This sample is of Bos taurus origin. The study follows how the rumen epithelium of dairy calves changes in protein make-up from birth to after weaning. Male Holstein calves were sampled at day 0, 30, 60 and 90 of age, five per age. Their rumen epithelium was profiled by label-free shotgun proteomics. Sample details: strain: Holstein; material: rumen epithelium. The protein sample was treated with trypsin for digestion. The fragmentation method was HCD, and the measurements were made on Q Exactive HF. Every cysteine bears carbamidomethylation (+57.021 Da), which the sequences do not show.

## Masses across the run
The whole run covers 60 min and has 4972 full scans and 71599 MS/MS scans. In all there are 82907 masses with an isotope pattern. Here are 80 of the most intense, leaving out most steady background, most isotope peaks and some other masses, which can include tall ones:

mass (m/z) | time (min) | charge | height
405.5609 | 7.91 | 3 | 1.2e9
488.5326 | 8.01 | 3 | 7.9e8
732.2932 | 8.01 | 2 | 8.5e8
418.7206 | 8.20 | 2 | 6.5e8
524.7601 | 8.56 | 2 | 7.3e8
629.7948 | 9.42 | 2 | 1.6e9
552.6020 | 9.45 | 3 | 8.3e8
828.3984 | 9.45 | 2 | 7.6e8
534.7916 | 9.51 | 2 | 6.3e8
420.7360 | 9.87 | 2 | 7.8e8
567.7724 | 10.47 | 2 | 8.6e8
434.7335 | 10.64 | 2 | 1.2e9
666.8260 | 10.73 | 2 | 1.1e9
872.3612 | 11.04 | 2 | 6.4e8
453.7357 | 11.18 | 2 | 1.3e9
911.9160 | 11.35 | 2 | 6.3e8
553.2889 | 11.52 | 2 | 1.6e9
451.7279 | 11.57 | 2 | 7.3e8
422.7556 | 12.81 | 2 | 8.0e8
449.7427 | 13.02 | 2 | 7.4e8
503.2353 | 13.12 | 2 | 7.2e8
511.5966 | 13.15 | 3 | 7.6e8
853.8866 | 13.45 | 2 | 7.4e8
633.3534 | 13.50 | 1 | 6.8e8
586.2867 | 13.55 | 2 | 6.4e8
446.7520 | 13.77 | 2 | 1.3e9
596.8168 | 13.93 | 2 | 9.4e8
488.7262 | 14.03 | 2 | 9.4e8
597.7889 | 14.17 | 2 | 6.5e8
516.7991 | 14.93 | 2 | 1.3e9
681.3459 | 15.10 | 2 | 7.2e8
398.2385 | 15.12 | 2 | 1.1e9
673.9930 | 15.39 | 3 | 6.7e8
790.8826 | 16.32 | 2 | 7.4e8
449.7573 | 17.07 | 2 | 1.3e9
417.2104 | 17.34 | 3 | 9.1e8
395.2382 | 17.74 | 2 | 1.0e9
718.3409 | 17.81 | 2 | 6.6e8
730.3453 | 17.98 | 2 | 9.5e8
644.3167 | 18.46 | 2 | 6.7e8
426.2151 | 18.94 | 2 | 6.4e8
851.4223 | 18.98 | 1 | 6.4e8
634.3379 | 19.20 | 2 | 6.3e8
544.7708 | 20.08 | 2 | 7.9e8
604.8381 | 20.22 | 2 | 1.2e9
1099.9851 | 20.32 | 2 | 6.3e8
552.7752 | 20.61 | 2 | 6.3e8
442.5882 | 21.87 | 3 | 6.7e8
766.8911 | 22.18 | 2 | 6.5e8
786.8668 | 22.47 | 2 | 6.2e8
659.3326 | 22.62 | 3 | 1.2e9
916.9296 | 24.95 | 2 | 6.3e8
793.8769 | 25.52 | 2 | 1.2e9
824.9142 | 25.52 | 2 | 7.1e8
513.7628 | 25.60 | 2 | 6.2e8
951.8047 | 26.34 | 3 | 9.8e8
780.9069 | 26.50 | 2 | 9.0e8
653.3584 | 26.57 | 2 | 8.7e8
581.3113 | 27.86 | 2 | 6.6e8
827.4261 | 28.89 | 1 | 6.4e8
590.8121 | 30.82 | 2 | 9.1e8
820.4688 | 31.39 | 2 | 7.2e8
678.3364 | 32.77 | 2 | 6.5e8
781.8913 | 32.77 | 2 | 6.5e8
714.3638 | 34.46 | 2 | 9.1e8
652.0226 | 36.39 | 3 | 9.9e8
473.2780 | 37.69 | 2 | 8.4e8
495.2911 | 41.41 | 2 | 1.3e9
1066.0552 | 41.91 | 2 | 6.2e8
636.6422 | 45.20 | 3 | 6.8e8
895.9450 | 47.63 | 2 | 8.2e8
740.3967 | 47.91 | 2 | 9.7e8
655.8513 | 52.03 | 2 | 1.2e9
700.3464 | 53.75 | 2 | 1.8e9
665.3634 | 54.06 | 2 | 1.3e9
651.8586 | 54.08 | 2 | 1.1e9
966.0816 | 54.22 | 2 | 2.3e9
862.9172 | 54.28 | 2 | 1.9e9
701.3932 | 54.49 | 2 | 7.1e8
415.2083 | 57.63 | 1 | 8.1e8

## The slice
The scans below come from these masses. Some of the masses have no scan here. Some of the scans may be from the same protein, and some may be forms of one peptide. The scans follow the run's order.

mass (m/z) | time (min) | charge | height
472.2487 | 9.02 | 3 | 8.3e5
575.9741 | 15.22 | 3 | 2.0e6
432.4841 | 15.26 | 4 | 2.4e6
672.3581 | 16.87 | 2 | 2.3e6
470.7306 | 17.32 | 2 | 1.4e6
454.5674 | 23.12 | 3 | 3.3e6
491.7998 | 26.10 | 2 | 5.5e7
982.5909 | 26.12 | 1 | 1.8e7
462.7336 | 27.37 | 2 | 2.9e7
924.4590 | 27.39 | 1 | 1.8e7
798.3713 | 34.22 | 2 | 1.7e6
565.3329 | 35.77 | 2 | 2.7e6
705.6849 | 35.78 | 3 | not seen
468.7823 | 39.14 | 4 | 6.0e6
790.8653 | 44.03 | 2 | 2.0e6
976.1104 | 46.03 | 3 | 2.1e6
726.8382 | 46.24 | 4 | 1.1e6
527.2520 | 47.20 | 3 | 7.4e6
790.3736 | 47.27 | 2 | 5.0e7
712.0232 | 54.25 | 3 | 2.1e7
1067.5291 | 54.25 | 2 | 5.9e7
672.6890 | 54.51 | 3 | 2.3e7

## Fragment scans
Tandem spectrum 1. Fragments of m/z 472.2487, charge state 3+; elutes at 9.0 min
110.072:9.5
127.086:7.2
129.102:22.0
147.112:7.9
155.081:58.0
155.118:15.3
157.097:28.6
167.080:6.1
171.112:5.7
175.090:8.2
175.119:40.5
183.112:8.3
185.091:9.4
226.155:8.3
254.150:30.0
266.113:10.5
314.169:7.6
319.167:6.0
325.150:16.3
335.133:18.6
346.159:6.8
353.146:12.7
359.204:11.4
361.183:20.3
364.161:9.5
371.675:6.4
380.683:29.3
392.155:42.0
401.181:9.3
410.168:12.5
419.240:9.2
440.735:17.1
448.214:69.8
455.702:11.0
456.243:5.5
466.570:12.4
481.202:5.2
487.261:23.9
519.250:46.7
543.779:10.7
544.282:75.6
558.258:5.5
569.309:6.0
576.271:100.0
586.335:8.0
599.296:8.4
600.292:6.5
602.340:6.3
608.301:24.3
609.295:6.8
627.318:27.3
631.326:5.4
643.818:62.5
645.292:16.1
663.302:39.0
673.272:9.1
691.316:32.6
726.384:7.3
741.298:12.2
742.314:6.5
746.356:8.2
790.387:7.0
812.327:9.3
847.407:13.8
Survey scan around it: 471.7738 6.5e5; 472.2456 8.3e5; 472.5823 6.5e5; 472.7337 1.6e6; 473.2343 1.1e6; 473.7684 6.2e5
Peptide: KAEEEELARPSR - 99%
From: Latent-transforming growth factor beta-binding protein 2 (LTBP2, Q28019)
Ion assignments:
| m/z | ion |
|---|---|
| 175.119 | y1 |
| 183.112 | b2-NH3 |
| 359.204 | y3 |
| 466.570 | precursor-NH3 3+ |
| 543.779 | y9 2+ |
| 569.309 | y5-NH3 |
| 586.335 | y5 |
| 599.296 | y10-H2O 2+ |
| 608.301 | y10 2+ |
| 643.818 | y11 2+ |

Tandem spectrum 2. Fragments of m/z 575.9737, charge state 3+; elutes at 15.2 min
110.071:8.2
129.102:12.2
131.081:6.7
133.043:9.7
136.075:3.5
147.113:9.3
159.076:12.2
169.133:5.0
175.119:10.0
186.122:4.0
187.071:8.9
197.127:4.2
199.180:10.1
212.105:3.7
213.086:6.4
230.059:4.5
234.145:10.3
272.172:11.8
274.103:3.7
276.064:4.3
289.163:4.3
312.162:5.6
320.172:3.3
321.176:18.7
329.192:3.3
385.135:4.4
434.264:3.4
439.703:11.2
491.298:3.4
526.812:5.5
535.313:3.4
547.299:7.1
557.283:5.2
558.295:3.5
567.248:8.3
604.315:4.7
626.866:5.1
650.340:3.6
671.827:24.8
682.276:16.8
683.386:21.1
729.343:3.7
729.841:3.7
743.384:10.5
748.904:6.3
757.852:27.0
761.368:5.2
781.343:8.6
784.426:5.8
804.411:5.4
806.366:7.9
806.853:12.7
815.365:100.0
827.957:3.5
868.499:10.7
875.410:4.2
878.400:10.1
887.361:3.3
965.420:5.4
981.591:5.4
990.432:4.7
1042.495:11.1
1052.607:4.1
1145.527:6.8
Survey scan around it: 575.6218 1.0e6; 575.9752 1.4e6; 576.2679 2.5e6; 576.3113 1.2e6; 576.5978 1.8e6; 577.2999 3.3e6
Peptide: ASADESLALGKPGKEPR - 99%
From: Fibroblast growth factor-binding protein 1 (FGFBP1, Q9MZ06)
Ion assignments:
| m/z | ion |
|---|---|
| 131.081 | a2 |
| 159.076 | b2 |
| 175.119 | y1 |
| 212.105 | b3-H2O |
| 272.172 | y2 |
| 491.298 | y9 2+ |
| 526.812 | y10 2+ |
| 626.866 | y12 2+ |
| 683.386 | y6 |
| 748.904 | y14 2+ |
| 784.426 | y15 2+ |
| 827.957 | y16 2+ |
| 868.499 | y8 |
| 981.591 | y9 |
| 1052.607 | y10 |
Likely co-fragmented peptide: GESPVDYDGGR, 2+, precursor 576.25. Ions: b2 187.071, b3 274.103, y3 289.163, y6 682.276, y7 781.343, y8 878.400

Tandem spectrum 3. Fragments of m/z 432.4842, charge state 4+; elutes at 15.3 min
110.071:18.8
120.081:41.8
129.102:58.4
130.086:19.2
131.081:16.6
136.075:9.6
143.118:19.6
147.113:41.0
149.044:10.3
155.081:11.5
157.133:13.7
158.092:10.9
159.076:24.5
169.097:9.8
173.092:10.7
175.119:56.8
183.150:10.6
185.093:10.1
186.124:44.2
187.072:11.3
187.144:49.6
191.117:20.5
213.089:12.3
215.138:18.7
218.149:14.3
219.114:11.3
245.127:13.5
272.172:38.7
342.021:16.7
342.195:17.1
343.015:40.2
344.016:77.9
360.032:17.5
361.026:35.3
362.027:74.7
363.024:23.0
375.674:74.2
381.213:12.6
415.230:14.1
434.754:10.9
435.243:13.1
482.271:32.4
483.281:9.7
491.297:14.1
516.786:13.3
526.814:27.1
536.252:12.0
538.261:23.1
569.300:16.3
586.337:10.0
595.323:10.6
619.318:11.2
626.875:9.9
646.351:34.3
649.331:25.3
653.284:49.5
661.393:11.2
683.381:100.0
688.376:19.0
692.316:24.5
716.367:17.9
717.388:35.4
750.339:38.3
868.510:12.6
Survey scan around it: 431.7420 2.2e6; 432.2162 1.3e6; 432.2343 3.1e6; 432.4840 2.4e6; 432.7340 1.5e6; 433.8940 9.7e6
Peptide: ASADESLALGKPGKEPR with an M+1 precursor - 99%
From: Fibroblast growth factor-binding protein 1 (FGFBP1, Q9MZ06)
Ion assignments:
| m/z | ion |
|---|---|
| 131.081 | a2 |
| 158.092 | y1-NH3 |
| 159.076 | b2 |
| 175.119 | y1 |
| 272.172 | y2 |
| 342.195 | y6 2+ |
| 434.754 | y8 2+ |
| 491.297 | y9 2+ |
| 526.814 | y10 2+ |
| 569.300 | y5-NH3 |
| 586.337 | y5 |
| 626.875 | y12 2+ |
| 683.381 | y6 |
| 868.510 | y8 |

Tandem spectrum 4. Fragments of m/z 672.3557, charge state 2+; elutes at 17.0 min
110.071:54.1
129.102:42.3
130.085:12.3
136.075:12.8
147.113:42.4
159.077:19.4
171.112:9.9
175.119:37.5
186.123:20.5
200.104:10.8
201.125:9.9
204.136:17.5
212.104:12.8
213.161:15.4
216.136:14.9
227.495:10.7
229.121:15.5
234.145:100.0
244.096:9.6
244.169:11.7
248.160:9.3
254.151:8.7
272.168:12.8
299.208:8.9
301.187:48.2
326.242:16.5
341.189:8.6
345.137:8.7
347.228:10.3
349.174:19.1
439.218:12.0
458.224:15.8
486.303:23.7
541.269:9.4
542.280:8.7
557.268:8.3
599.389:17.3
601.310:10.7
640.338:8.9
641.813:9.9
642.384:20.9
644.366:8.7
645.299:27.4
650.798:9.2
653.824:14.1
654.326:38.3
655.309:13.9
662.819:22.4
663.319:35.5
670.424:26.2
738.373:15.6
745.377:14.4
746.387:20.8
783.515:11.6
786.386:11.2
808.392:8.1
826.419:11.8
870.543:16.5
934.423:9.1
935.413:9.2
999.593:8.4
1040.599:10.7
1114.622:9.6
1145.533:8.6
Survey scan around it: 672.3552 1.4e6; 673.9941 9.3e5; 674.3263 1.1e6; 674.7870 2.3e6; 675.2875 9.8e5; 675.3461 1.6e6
Against scan 2, this peptide measures about 382.20 Da lighter. The peaks in common include scan 2's b2. Shifted by that mass: that scan's y6 to 301.187 (y3 here), y8 to 486.303 (y5 here), y9 to 599.389 (y6 here).
Peptide: ASADESLALGKPGK - 90%
From: Fibroblast growth factor-binding protein 1 (FGFBP1, Q9MZ06)
Ion assignments:
| m/z | ion |
|---|---|
| 129.102 | y1-H2O |
| 130.085 | y1-NH3 |
| 147.113 | y1 |
| 159.077 | b2 |
| 186.123 | y2-H2O |
| 204.136 | y2 |
| 212.104 | b3-H2O |
| 299.208 | int. LGK |
| 301.187 | y3 |
| 345.137 | b4 |
| 486.303 | y5 |
| 599.389 | y6 |
| 670.424 | y7 |
| 783.515 | y8 |
| 870.543 | y9 |
| 999.593 | y10 |
| 1114.622 | y11 |

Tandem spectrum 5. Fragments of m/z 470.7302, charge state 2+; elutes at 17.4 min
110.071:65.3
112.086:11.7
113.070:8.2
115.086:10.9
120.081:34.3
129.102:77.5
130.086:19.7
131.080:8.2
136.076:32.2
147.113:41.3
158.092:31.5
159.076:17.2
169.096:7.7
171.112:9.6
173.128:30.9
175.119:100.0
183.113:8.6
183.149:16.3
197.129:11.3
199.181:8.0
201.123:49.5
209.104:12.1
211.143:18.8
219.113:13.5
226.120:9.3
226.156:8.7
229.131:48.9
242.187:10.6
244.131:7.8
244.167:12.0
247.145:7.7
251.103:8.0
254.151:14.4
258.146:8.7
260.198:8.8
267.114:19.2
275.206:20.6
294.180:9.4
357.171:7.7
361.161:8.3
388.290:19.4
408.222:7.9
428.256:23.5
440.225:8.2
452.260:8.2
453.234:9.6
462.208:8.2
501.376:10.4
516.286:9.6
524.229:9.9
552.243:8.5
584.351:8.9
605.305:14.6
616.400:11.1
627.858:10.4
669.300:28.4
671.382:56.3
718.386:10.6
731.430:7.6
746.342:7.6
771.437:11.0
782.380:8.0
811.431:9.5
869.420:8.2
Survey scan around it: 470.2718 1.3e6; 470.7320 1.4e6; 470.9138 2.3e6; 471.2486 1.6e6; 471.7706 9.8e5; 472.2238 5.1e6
Peptide: ASLNM[Oxidation]FNK - 99%
From: Hydroxymethylglutaryl-CoA synthase, mitochondrial (HMGCS2, Q2KIE6)
Ion assignments:
| m/z | ion |
|---|---|
| 120.081 | imm. F |
| 129.102 | y1-H2O |
| 130.086 | y1-NH3 |
| 131.080 | a2 |
| 147.113 | y1 |
| 159.076 | b2 |
| 244.131 | y2-NH3 |
| 244.167 | a3 |
| 254.151 | b3-H2O |
| 408.222 | y3 |
| 605.305 | y5-CH4SO |
| 669.300 | y5 |
| 718.386 | y6-CH4SO |
| 782.380 | y6 |
| 869.420 | y7 |

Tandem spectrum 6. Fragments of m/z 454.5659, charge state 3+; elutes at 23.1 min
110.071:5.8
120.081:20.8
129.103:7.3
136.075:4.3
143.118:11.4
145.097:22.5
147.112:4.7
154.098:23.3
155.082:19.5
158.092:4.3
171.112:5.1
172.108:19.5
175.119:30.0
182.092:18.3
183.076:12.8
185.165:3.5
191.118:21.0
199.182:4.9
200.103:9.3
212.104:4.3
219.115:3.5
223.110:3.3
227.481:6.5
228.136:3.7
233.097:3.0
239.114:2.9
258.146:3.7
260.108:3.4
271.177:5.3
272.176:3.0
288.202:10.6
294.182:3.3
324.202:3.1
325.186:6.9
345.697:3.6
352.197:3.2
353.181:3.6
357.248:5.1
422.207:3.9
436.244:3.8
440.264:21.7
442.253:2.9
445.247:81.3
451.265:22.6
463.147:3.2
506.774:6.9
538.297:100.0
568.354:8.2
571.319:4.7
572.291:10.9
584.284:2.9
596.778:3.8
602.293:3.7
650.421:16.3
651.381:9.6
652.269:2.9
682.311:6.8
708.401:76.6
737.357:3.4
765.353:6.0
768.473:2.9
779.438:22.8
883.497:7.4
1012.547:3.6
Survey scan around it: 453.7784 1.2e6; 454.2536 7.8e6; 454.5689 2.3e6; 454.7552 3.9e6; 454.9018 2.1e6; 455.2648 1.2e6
Peptide: AFMEDSLKPAPR - 75%
Ion assignments:
| m/z | ion |
|---|---|
| 120.081 | imm. F |
| 158.092 | y1-NH3 |
| 172.108 | y3 2+ |
| 175.119 | y1 |
| 191.118 | a2 |
| 219.115 | b2 |
| 272.176 | y2 |
| 440.264 | y4 |
| 442.253 | y8 2+ |
| 463.147 | int. MEDS |
| 506.774 | y9 2+ |
| 568.354 | y5 |
| 572.291 | y10 2+ |
| 768.473 | y7 |
| 883.497 | y8 |
| 1012.547 | y9 |

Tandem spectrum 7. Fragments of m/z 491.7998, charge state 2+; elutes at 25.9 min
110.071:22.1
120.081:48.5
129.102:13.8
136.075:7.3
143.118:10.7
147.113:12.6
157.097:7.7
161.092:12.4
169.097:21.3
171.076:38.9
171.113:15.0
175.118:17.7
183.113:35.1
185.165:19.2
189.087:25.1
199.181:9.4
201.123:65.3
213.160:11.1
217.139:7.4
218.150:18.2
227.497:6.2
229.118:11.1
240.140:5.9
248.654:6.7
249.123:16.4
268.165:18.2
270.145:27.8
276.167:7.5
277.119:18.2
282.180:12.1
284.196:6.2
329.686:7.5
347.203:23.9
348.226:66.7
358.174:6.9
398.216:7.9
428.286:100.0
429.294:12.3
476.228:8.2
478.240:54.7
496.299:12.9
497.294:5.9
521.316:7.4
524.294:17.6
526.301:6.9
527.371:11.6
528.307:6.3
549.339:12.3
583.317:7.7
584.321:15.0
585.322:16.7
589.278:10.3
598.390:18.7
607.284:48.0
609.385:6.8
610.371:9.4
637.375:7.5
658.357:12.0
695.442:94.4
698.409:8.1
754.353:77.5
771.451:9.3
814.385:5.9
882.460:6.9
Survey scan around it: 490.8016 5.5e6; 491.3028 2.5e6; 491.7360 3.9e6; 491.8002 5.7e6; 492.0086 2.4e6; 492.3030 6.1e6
Peptide: STVPAVPLAK - 99%
From: Hydroxymethylglutaryl-CoA synthase, mitochondrial (HMGCS2, Q2KIE6)
Ion assignments:
| m/z | ion |
|---|---|
| 129.102 | y1-H2O |
| 147.113 | y1 |
| 161.092 | a2 |
| 171.076 | b2-H2O |
| 189.087 | b2 |
| 201.123 | y2-NH3 |
| 218.150 | y2 |
| 268.165 | int. VPA |
| 270.145 | b3-H2O |
| 282.180 | int. PLA |
| 348.226 | y7 2+ |
| 428.286 | y4 |
| 549.339 | int. PAVPLA |
| 598.390 | y6 |
| 695.442 | y7 |

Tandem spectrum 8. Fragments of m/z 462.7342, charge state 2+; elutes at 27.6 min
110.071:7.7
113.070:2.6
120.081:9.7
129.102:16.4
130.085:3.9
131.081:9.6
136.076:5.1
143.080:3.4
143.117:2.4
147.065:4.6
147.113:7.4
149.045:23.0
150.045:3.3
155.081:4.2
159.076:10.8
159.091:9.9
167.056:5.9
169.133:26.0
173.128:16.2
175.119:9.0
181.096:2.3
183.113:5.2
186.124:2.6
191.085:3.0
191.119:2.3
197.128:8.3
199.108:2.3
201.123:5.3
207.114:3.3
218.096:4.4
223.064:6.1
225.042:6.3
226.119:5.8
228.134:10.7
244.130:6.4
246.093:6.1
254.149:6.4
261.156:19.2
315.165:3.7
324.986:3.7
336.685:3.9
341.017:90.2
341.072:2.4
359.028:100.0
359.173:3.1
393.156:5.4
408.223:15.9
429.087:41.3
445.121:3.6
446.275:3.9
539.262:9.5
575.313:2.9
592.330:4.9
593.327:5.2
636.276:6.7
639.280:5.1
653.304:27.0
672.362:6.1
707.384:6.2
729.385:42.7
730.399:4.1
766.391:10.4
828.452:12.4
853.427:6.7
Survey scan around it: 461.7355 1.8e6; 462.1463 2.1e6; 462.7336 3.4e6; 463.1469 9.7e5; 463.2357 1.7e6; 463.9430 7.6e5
Compared with scan 5, the neutral mass is about 15.99 Da lighter. The peaks in common include scan 5's b2, y1 and y3. Moved by the same mass: that scan's y5 to 653.304, y6 to 766.391, y7 to 853.427.
Peptide: ASLNMFNK - 99%
From: Hydroxymethylglutaryl-CoA synthase, mitochondrial (HMGCS2, Q2KIE6)
Ion assignments:
| m/z | ion |
|---|---|
| 120.081 | imm. F |
| 129.102 | y1-H2O |
| 130.085 | y1-NH3 |
| 131.081 | a2 |
| 147.113 | y1 |
| 159.076 | b2 |
| 244.130 | y2-NH3 |
| 254.149 | b3-H2O |
| 261.156 | y2 |
| 315.165 | int. SLN |
| 359.173 | int. LNM |
| 393.156 | int. NMF |
| 408.223 | y3 |
| 539.262 | y4 |
| 636.276 | y5-NH3 |
| 653.304 | y5 |
| 766.391 | y6 |
| 853.427 | y7 |

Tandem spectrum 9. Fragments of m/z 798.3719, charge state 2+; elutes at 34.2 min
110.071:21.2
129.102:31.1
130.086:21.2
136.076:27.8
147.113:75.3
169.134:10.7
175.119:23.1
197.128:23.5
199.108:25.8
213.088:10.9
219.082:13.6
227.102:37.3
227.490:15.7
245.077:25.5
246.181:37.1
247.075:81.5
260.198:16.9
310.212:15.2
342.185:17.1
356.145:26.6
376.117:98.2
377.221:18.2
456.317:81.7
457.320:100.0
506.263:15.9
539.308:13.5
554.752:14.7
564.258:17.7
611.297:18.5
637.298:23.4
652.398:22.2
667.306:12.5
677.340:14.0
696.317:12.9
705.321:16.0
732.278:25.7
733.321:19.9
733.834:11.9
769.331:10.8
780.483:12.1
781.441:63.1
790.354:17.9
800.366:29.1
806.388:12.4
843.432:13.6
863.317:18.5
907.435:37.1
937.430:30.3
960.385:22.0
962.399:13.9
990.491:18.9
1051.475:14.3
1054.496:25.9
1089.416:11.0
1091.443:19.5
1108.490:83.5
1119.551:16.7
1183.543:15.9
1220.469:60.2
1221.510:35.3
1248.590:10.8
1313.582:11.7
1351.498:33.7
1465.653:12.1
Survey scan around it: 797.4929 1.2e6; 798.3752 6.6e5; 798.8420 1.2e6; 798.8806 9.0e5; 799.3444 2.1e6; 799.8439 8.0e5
Peptide: VSPEEFTEIM[Oxidation]NQR - 90%
From: Hydroxymethylglutaryl-CoA synthase, mitochondrial (HMGCS2, Q2KIE6)
Ion assignments:
| m/z | ion |
|---|---|
| 175.119 | y1 |
| 564.258 | y4 |
| 677.340 | y5 |
| 696.317 | y11-H2O 2+ |
| 705.321 | y11 2+ |
| 790.354 | b7 |
| 806.388 | y6 |
| 843.432 | y7-CH4SO |
| 907.435 | y7 |
| 1054.496 | y8 |
| 1119.551 | y9-CH4SO |
| 1183.543 | y9 |
| 1248.590 | y10-CH4SO |

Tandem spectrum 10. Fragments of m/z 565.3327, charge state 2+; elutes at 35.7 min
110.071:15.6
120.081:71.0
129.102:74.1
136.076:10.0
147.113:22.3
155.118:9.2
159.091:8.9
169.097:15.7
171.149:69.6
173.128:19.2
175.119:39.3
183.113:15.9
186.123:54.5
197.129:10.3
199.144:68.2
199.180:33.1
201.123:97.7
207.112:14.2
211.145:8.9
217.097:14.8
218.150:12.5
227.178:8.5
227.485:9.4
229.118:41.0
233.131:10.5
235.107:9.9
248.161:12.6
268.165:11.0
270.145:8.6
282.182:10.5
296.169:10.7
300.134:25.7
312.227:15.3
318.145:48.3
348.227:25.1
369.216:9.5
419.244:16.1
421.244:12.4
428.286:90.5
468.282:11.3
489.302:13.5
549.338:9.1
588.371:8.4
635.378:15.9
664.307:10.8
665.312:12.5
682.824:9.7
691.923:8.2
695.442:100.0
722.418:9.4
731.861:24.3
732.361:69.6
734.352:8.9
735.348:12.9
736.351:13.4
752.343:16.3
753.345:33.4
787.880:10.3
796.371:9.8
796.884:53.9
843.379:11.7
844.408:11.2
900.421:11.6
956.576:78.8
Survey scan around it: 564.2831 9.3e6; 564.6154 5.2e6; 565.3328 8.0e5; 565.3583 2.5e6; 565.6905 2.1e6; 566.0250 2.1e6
Against scan 7, the neutral mass is about 147.07 Da heavier. Shared peaks include scan 7's y1, y2, y4, y7 and y7 2+.
Peptide: FSTVPAVPLAK - 99%
From: Hydroxymethylglutaryl-CoA synthase, mitochondrial (HMGCS2, Q2KIE6)
Ion assignments:
| m/z | ion |
|---|---|
| 120.081 | imm. F |
| 129.102 | y1-H2O |
| 147.113 | y1 |
| 201.123 | y2-NH3 |
| 207.112 | a2 |
| 217.097 | b2-H2O |
| 218.150 | y2 |
| 235.107 | b2 |
| 268.165 | int. VPA |
| 282.182 | int. PLA |
| 318.145 | b3-H2O |
| 348.227 | y7 2+ |
| 428.286 | y4 |
| 549.338 | int. PAVPLA |
| 695.442 | y7 |

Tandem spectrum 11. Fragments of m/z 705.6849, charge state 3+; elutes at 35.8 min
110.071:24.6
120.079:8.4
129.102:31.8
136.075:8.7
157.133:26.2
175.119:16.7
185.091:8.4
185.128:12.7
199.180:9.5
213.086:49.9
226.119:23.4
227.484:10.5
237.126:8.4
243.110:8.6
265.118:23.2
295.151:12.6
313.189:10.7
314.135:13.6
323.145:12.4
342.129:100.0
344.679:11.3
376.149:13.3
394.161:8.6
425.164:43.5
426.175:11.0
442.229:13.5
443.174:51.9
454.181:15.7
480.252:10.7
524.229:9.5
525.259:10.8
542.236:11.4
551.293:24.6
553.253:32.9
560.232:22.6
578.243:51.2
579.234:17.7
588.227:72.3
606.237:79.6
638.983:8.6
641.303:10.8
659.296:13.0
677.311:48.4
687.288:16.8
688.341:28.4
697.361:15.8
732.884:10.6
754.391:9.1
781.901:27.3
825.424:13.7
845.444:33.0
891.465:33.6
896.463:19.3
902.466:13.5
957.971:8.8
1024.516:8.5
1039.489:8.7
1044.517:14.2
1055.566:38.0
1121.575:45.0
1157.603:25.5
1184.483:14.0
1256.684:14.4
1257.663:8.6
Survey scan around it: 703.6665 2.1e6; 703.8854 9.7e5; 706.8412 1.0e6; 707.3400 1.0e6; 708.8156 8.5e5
Peptide: GAGHMVPTDKPQAALTMFSR - 99%
From: Lysosomal protective protein (CTSA, Q3MI05)
Ion assignments:
| m/z | ion |
|---|---|
| 110.071 | imm. H |
| 120.079 | imm. F |
| 175.119 | y1 |
| 295.151 | a4 |
| 323.145 | b4 |
| 454.181 | b5 |
| 525.259 | a6 |
| 553.253 | b6 |
| 641.303 | y5 |
| 754.391 | y6 |
| 781.901 | y14 2+ |
| 825.424 | y7 |
| 896.463 | y8 |
| 1024.516 | y9 |
| 1121.575 | y10 |

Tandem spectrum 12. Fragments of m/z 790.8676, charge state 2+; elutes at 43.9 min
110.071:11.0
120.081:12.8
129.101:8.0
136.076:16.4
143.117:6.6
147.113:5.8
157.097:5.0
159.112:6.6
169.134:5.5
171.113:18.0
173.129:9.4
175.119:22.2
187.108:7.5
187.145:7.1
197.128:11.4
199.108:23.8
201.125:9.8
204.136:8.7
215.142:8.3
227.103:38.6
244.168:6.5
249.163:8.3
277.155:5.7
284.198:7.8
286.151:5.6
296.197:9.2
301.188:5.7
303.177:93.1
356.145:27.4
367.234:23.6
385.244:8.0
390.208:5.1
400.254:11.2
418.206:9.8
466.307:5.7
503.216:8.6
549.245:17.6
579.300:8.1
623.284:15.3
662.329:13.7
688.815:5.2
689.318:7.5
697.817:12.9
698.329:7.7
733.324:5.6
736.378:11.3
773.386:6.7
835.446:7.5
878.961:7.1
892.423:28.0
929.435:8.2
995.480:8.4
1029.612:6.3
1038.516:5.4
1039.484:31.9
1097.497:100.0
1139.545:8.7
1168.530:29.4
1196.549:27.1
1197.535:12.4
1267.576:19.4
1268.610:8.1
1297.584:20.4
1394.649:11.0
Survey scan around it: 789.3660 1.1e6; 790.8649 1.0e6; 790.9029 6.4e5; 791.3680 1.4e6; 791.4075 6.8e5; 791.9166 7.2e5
Against scan 9, the neutral mass is about 15.01 Da lighter. The peaks in common include scan 9's y1. Shifted by that mass: that scan's y4 to 549.245, y5 to 662.329, y7 to 892.423, y8 to 1039.484, y9 to 1168.530.
Peptide: VSPEEFTEIMN[Deamidated]QR - 99%
From: Hydroxymethylglutaryl-CoA synthase, mitochondrial (HMGCS2, Q2KIE6)
Ion assignments:
| m/z | ion |
|---|---|
| 120.081 | imm. F |
| 159.112 | a2 |
| 175.119 | y1 |
| 187.108 | b2 |
| 286.151 | y2-NH3 |
| 303.177 | y2 |
| 356.145 | int. PEE |
| 418.206 | y3 |
| 503.216 | int. PEEF |
| 549.245 | y4 |
| 662.329 | y5 |
| 688.815 | y11-H2O 2+ |
| 689.318 | b6 |
| 697.817 | y11 2+ |
| 892.423 | y7 |
| 1039.484 | y8 |
| 1168.530 | y9 |
| 1297.584 | y10 |

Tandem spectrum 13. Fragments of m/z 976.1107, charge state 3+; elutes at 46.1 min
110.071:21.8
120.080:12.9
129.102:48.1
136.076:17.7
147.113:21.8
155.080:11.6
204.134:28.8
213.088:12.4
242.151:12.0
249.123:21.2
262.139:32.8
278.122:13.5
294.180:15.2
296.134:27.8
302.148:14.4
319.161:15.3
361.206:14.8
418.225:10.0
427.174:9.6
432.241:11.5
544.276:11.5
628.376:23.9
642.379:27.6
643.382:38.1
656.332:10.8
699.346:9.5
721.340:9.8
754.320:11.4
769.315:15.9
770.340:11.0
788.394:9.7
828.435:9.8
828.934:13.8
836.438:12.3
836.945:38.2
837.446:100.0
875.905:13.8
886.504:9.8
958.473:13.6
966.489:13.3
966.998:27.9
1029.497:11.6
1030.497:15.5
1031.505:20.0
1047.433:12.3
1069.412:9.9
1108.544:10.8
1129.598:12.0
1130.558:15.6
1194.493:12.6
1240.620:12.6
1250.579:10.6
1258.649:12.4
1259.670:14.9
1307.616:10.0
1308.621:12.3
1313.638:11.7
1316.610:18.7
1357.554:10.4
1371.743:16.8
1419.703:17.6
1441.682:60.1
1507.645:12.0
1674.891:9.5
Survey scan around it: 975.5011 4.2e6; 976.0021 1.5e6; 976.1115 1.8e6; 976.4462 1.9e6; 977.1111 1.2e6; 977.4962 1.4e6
Peptide: GTHMENVYDFYKPDVTSEYPLVDGK with a sodium ion in place of a proton (+21.982 Da) (unlocalised) - 90%
From: Hydroxymethylglutaryl-CoA synthase, mitochondrial (HMGCS2, Q2KIE6)
Ion assignments:
| m/z | ion |
|---|---|
| 110.071 | imm. H |
| 120.080 | imm. F |
| 129.102 | y1-H2O |
| 136.076 | imm. Y |
| 147.113 | y1 |
| 204.134 | y2 |
| 278.122 | b3-H2O |
| 296.134 | b3 |
| 319.161 | y3 |
| 418.225 | y4 |
| 427.174 | b4 |
| 628.376 | y6 |
| 721.340 | y13 2+ |
| 769.315 | b7 |
| 1047.433 | b9 |
| 1108.544 | y10 |
| 1194.493 | b10 |
| 1250.579 | y21 2+ |
| 1357.554 | b11 |
| 1441.682 | y13 |

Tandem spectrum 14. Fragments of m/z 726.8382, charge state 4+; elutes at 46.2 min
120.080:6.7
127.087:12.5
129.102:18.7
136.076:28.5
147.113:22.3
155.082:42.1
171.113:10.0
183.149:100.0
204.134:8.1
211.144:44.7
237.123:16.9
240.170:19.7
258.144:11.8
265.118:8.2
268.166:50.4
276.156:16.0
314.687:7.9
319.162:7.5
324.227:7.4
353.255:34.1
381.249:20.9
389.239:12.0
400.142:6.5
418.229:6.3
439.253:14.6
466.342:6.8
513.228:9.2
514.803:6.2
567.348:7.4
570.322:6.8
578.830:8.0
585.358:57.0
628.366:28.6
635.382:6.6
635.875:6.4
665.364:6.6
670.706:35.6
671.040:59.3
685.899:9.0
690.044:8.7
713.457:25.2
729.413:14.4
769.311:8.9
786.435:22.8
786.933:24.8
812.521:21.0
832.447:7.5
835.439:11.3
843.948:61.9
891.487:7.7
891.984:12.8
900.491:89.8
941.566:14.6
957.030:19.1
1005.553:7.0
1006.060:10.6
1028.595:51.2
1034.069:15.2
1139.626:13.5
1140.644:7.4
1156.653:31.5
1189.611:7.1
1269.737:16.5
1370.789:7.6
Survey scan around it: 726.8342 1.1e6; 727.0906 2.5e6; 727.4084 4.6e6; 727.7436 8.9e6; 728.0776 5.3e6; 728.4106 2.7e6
Compared with scan 13, this peptide measures about 21.99 Da lighter. The peaks in common include that scan's y1, y2, y3, y4 and y6.
Peptide: GTHMENVYDFYKPDVTSEYPLVDGK - 60%
From: Hydroxymethylglutaryl-CoA synthase, mitochondrial (HMGCS2, Q2KIE6), if the peptide is right
Ion assignments:
| m/z | ion |
|---|---|
| 120.080 | imm. F |
| 129.102 | y1-H2O |
| 136.076 | imm. Y |
| 147.113 | y1 |
| 204.134 | y2 |
| 314.687 | y6 2+ |
| 319.162 | y3 |
| 418.229 | y4 |
| 628.366 | y6 |
| 1189.611 | y11-H2O |

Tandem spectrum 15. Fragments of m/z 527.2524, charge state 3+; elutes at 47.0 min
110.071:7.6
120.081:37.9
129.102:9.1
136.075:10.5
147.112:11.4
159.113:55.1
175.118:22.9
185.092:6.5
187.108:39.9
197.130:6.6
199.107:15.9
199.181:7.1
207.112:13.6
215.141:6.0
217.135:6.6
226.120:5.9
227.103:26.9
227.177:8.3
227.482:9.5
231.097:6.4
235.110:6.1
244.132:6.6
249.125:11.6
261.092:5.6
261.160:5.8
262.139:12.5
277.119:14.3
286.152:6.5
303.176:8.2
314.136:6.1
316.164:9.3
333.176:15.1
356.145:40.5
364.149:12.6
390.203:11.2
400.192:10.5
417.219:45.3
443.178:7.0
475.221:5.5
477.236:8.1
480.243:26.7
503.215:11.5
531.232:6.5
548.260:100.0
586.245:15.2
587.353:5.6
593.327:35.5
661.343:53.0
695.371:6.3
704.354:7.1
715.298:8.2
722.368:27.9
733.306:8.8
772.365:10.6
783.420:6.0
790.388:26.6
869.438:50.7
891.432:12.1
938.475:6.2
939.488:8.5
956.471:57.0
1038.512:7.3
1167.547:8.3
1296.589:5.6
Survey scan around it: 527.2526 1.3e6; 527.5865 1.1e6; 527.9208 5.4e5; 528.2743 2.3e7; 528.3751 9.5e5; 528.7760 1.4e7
Against scan 12, the neutral mass is about 0.99 Da lighter. The peaks in common include that scan's b2, y1 and y2. Moved by the same mass: that scan's y3 to 417.219, y4 to 548.260, y5 to 661.343, y7 to 891.432, y8 to 1038.512.
Peptide: VSPEEFTEIMNQR - 99%
From: Hydroxymethylglutaryl-CoA synthase, mitochondrial (HMGCS2, Q2KIE6)
Ion assignments:
| m/z | ion |
|---|---|
| 120.081 | imm. F |
| 159.113 | a2 |
| 175.118 | y1 |
| 185.092 | int. SP |
| 187.108 | b2 |
| 199.107 | int. PE-CO |
| 227.103 | int. PE |
| 231.097 | int. TE |
| 277.119 | int. EF |
| 286.152 | y2-NH3 |
| 303.176 | y2 |
| 314.136 | int. SPE |
| 356.145 | int. PEE |
| 400.192 | y3-NH3 |
| 417.219 | y3 |
| 443.178 | int. SPEE |
| 475.221 | int. TEIM |
| 503.215 | int. PEEF |
| 531.232 | y4-NH3 |
| 548.260 | y4 |
| 661.343 | y5 |
| 733.306 | int. PEEFTE |
| 790.388 | y6 |
| 891.432 | y7 |
| 1038.512 | y8 |
| 1167.547 | y9 |
| 1296.589 | y10 |

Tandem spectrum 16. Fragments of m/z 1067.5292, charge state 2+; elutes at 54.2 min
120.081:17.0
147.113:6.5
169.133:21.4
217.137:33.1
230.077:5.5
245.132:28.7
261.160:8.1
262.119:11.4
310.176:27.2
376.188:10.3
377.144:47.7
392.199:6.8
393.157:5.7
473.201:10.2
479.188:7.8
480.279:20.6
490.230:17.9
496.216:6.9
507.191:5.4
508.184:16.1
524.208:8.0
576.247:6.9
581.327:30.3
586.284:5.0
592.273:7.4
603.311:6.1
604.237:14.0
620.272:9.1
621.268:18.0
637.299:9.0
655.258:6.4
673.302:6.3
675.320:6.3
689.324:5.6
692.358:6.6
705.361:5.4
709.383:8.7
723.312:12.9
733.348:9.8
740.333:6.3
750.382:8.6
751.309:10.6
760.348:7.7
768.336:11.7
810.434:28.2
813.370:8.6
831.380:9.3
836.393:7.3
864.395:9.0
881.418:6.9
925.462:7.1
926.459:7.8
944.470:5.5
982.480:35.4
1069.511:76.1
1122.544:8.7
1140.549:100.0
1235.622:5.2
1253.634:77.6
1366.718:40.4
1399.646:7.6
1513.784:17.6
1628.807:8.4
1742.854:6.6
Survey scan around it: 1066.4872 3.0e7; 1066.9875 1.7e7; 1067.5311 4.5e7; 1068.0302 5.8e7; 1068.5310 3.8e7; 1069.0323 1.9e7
Peptide: LMFNDFLLASGDTQTGIYK - 99%
From: Hydroxymethylglutaryl-CoA synthase, mitochondrial (HMGCS2, Q2KIE6)
Ion assignments:
| m/z | ion |
|---|---|
| 120.081 | imm. F |
| 147.113 | y1 |
| 217.137 | a2 |
| 230.077 | int. ND |
| 245.132 | b2 |
| 261.160 | int. FL |
| 262.119 | int. FN |
| 310.176 | y2 |
| 376.188 | int. DFL |
| 377.144 | int. FND |
| 392.199 | b3 |
| 393.157 | int. MFN |
| 480.279 | y4 |
| 490.230 | int. NDFL |
| 508.184 | int. MFND |
| 524.208 | int. FNDF |
| 581.327 | y5 |
| 604.237 | b5-NH3 |
| 621.268 | b5 |
| 692.358 | y6-NH3 |
| 709.383 | y6 |
| 751.309 | b6-NH3 |
| 768.336 | b6 |
| 810.434 | y7 |
| 864.395 | b7-NH3 |
| 881.418 | b7 |
| 925.462 | y8 |
| 926.459 | y8 isotope |
| 982.480 | y9 |
| 1069.511 | y10 |
| 1122.544 | y11-H2O |
| 1140.549 | y11 |
| 1235.622 | y12-H2O |
| 1253.634 | y12 |
| 1366.718 | y13 |
| 1513.784 | y14 |
| 1628.807 | y15 |
| 1742.854 | y16 |

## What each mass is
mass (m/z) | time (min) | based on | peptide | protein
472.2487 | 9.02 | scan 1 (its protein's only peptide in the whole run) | KAEEEELARPSR | LTBP2 (rests on one peptide)
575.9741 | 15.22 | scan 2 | ASADESLALGKPGKEPR | FGFBP1
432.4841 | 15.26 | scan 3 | ASADESLALGKPGKEPR with an M+1 precursor | FGFBP1
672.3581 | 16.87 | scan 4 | ASADESLALGKPGK | FGFBP1
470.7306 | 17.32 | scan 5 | ASLNM[Oxidation]FNK | HMGCS2
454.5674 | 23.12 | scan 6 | AFMEDSLKPAPR (uncertain) | -
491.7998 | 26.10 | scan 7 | STVPAVPLAK | HMGCS2
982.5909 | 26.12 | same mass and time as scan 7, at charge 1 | STVPAVPLAK | HMGCS2
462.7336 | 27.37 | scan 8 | ASLNMFNK | HMGCS2
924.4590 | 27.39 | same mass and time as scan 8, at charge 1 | ASLNMFNK | HMGCS2
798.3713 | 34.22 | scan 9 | VSPEEFTEIM[Oxidation]NQR | HMGCS2
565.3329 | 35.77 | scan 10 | FSTVPAVPLAK | HMGCS2
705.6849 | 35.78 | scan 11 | GAGHMVPTDKPQAALTMFSR | CTSA
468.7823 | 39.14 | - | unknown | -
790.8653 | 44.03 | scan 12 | VSPEEFTEIMN[Deamidated]QR | HMGCS2
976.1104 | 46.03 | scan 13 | GTHMENVYDFYKPDVTSEYPLVDGK, carrying a sodium ion in place of a proton (+21.982 Da) at an undetermined site | HMGCS2
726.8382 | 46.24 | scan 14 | GTHMENVYDFYKPDVTSEYPLVDGK (uncertain) | HMGCS2, if the peptide is right
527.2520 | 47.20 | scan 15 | VSPEEFTEIMNQR | HMGCS2
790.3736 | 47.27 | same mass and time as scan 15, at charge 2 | VSPEEFTEIMNQR | HMGCS2
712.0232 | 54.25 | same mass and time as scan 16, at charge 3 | LMFNDFLLASGDTQTGIYK | HMGCS2
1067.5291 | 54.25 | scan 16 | LMFNDFLLASGDTQTGIYK | HMGCS2
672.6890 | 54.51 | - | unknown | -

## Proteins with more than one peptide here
- Scans 2, 3 and 4: 2 peptides of Fibroblast growth factor-binding protein 1 (FGFBP1, Q9MZ06). These scans cover residues 35-51 of its 234 residues.
- Scans 5, 7, 8, 9, 10, 12, 13, 15 and 16: 6 peptides of Hydroxymethylglutaryl-CoA synthase, mitochondrial (HMGCS2, Q2KIE6). These scans cover residues 36-46, 232-256, 315-333, 359-366 and 455-467 of its 508 residues. Scan 14 may belong here too.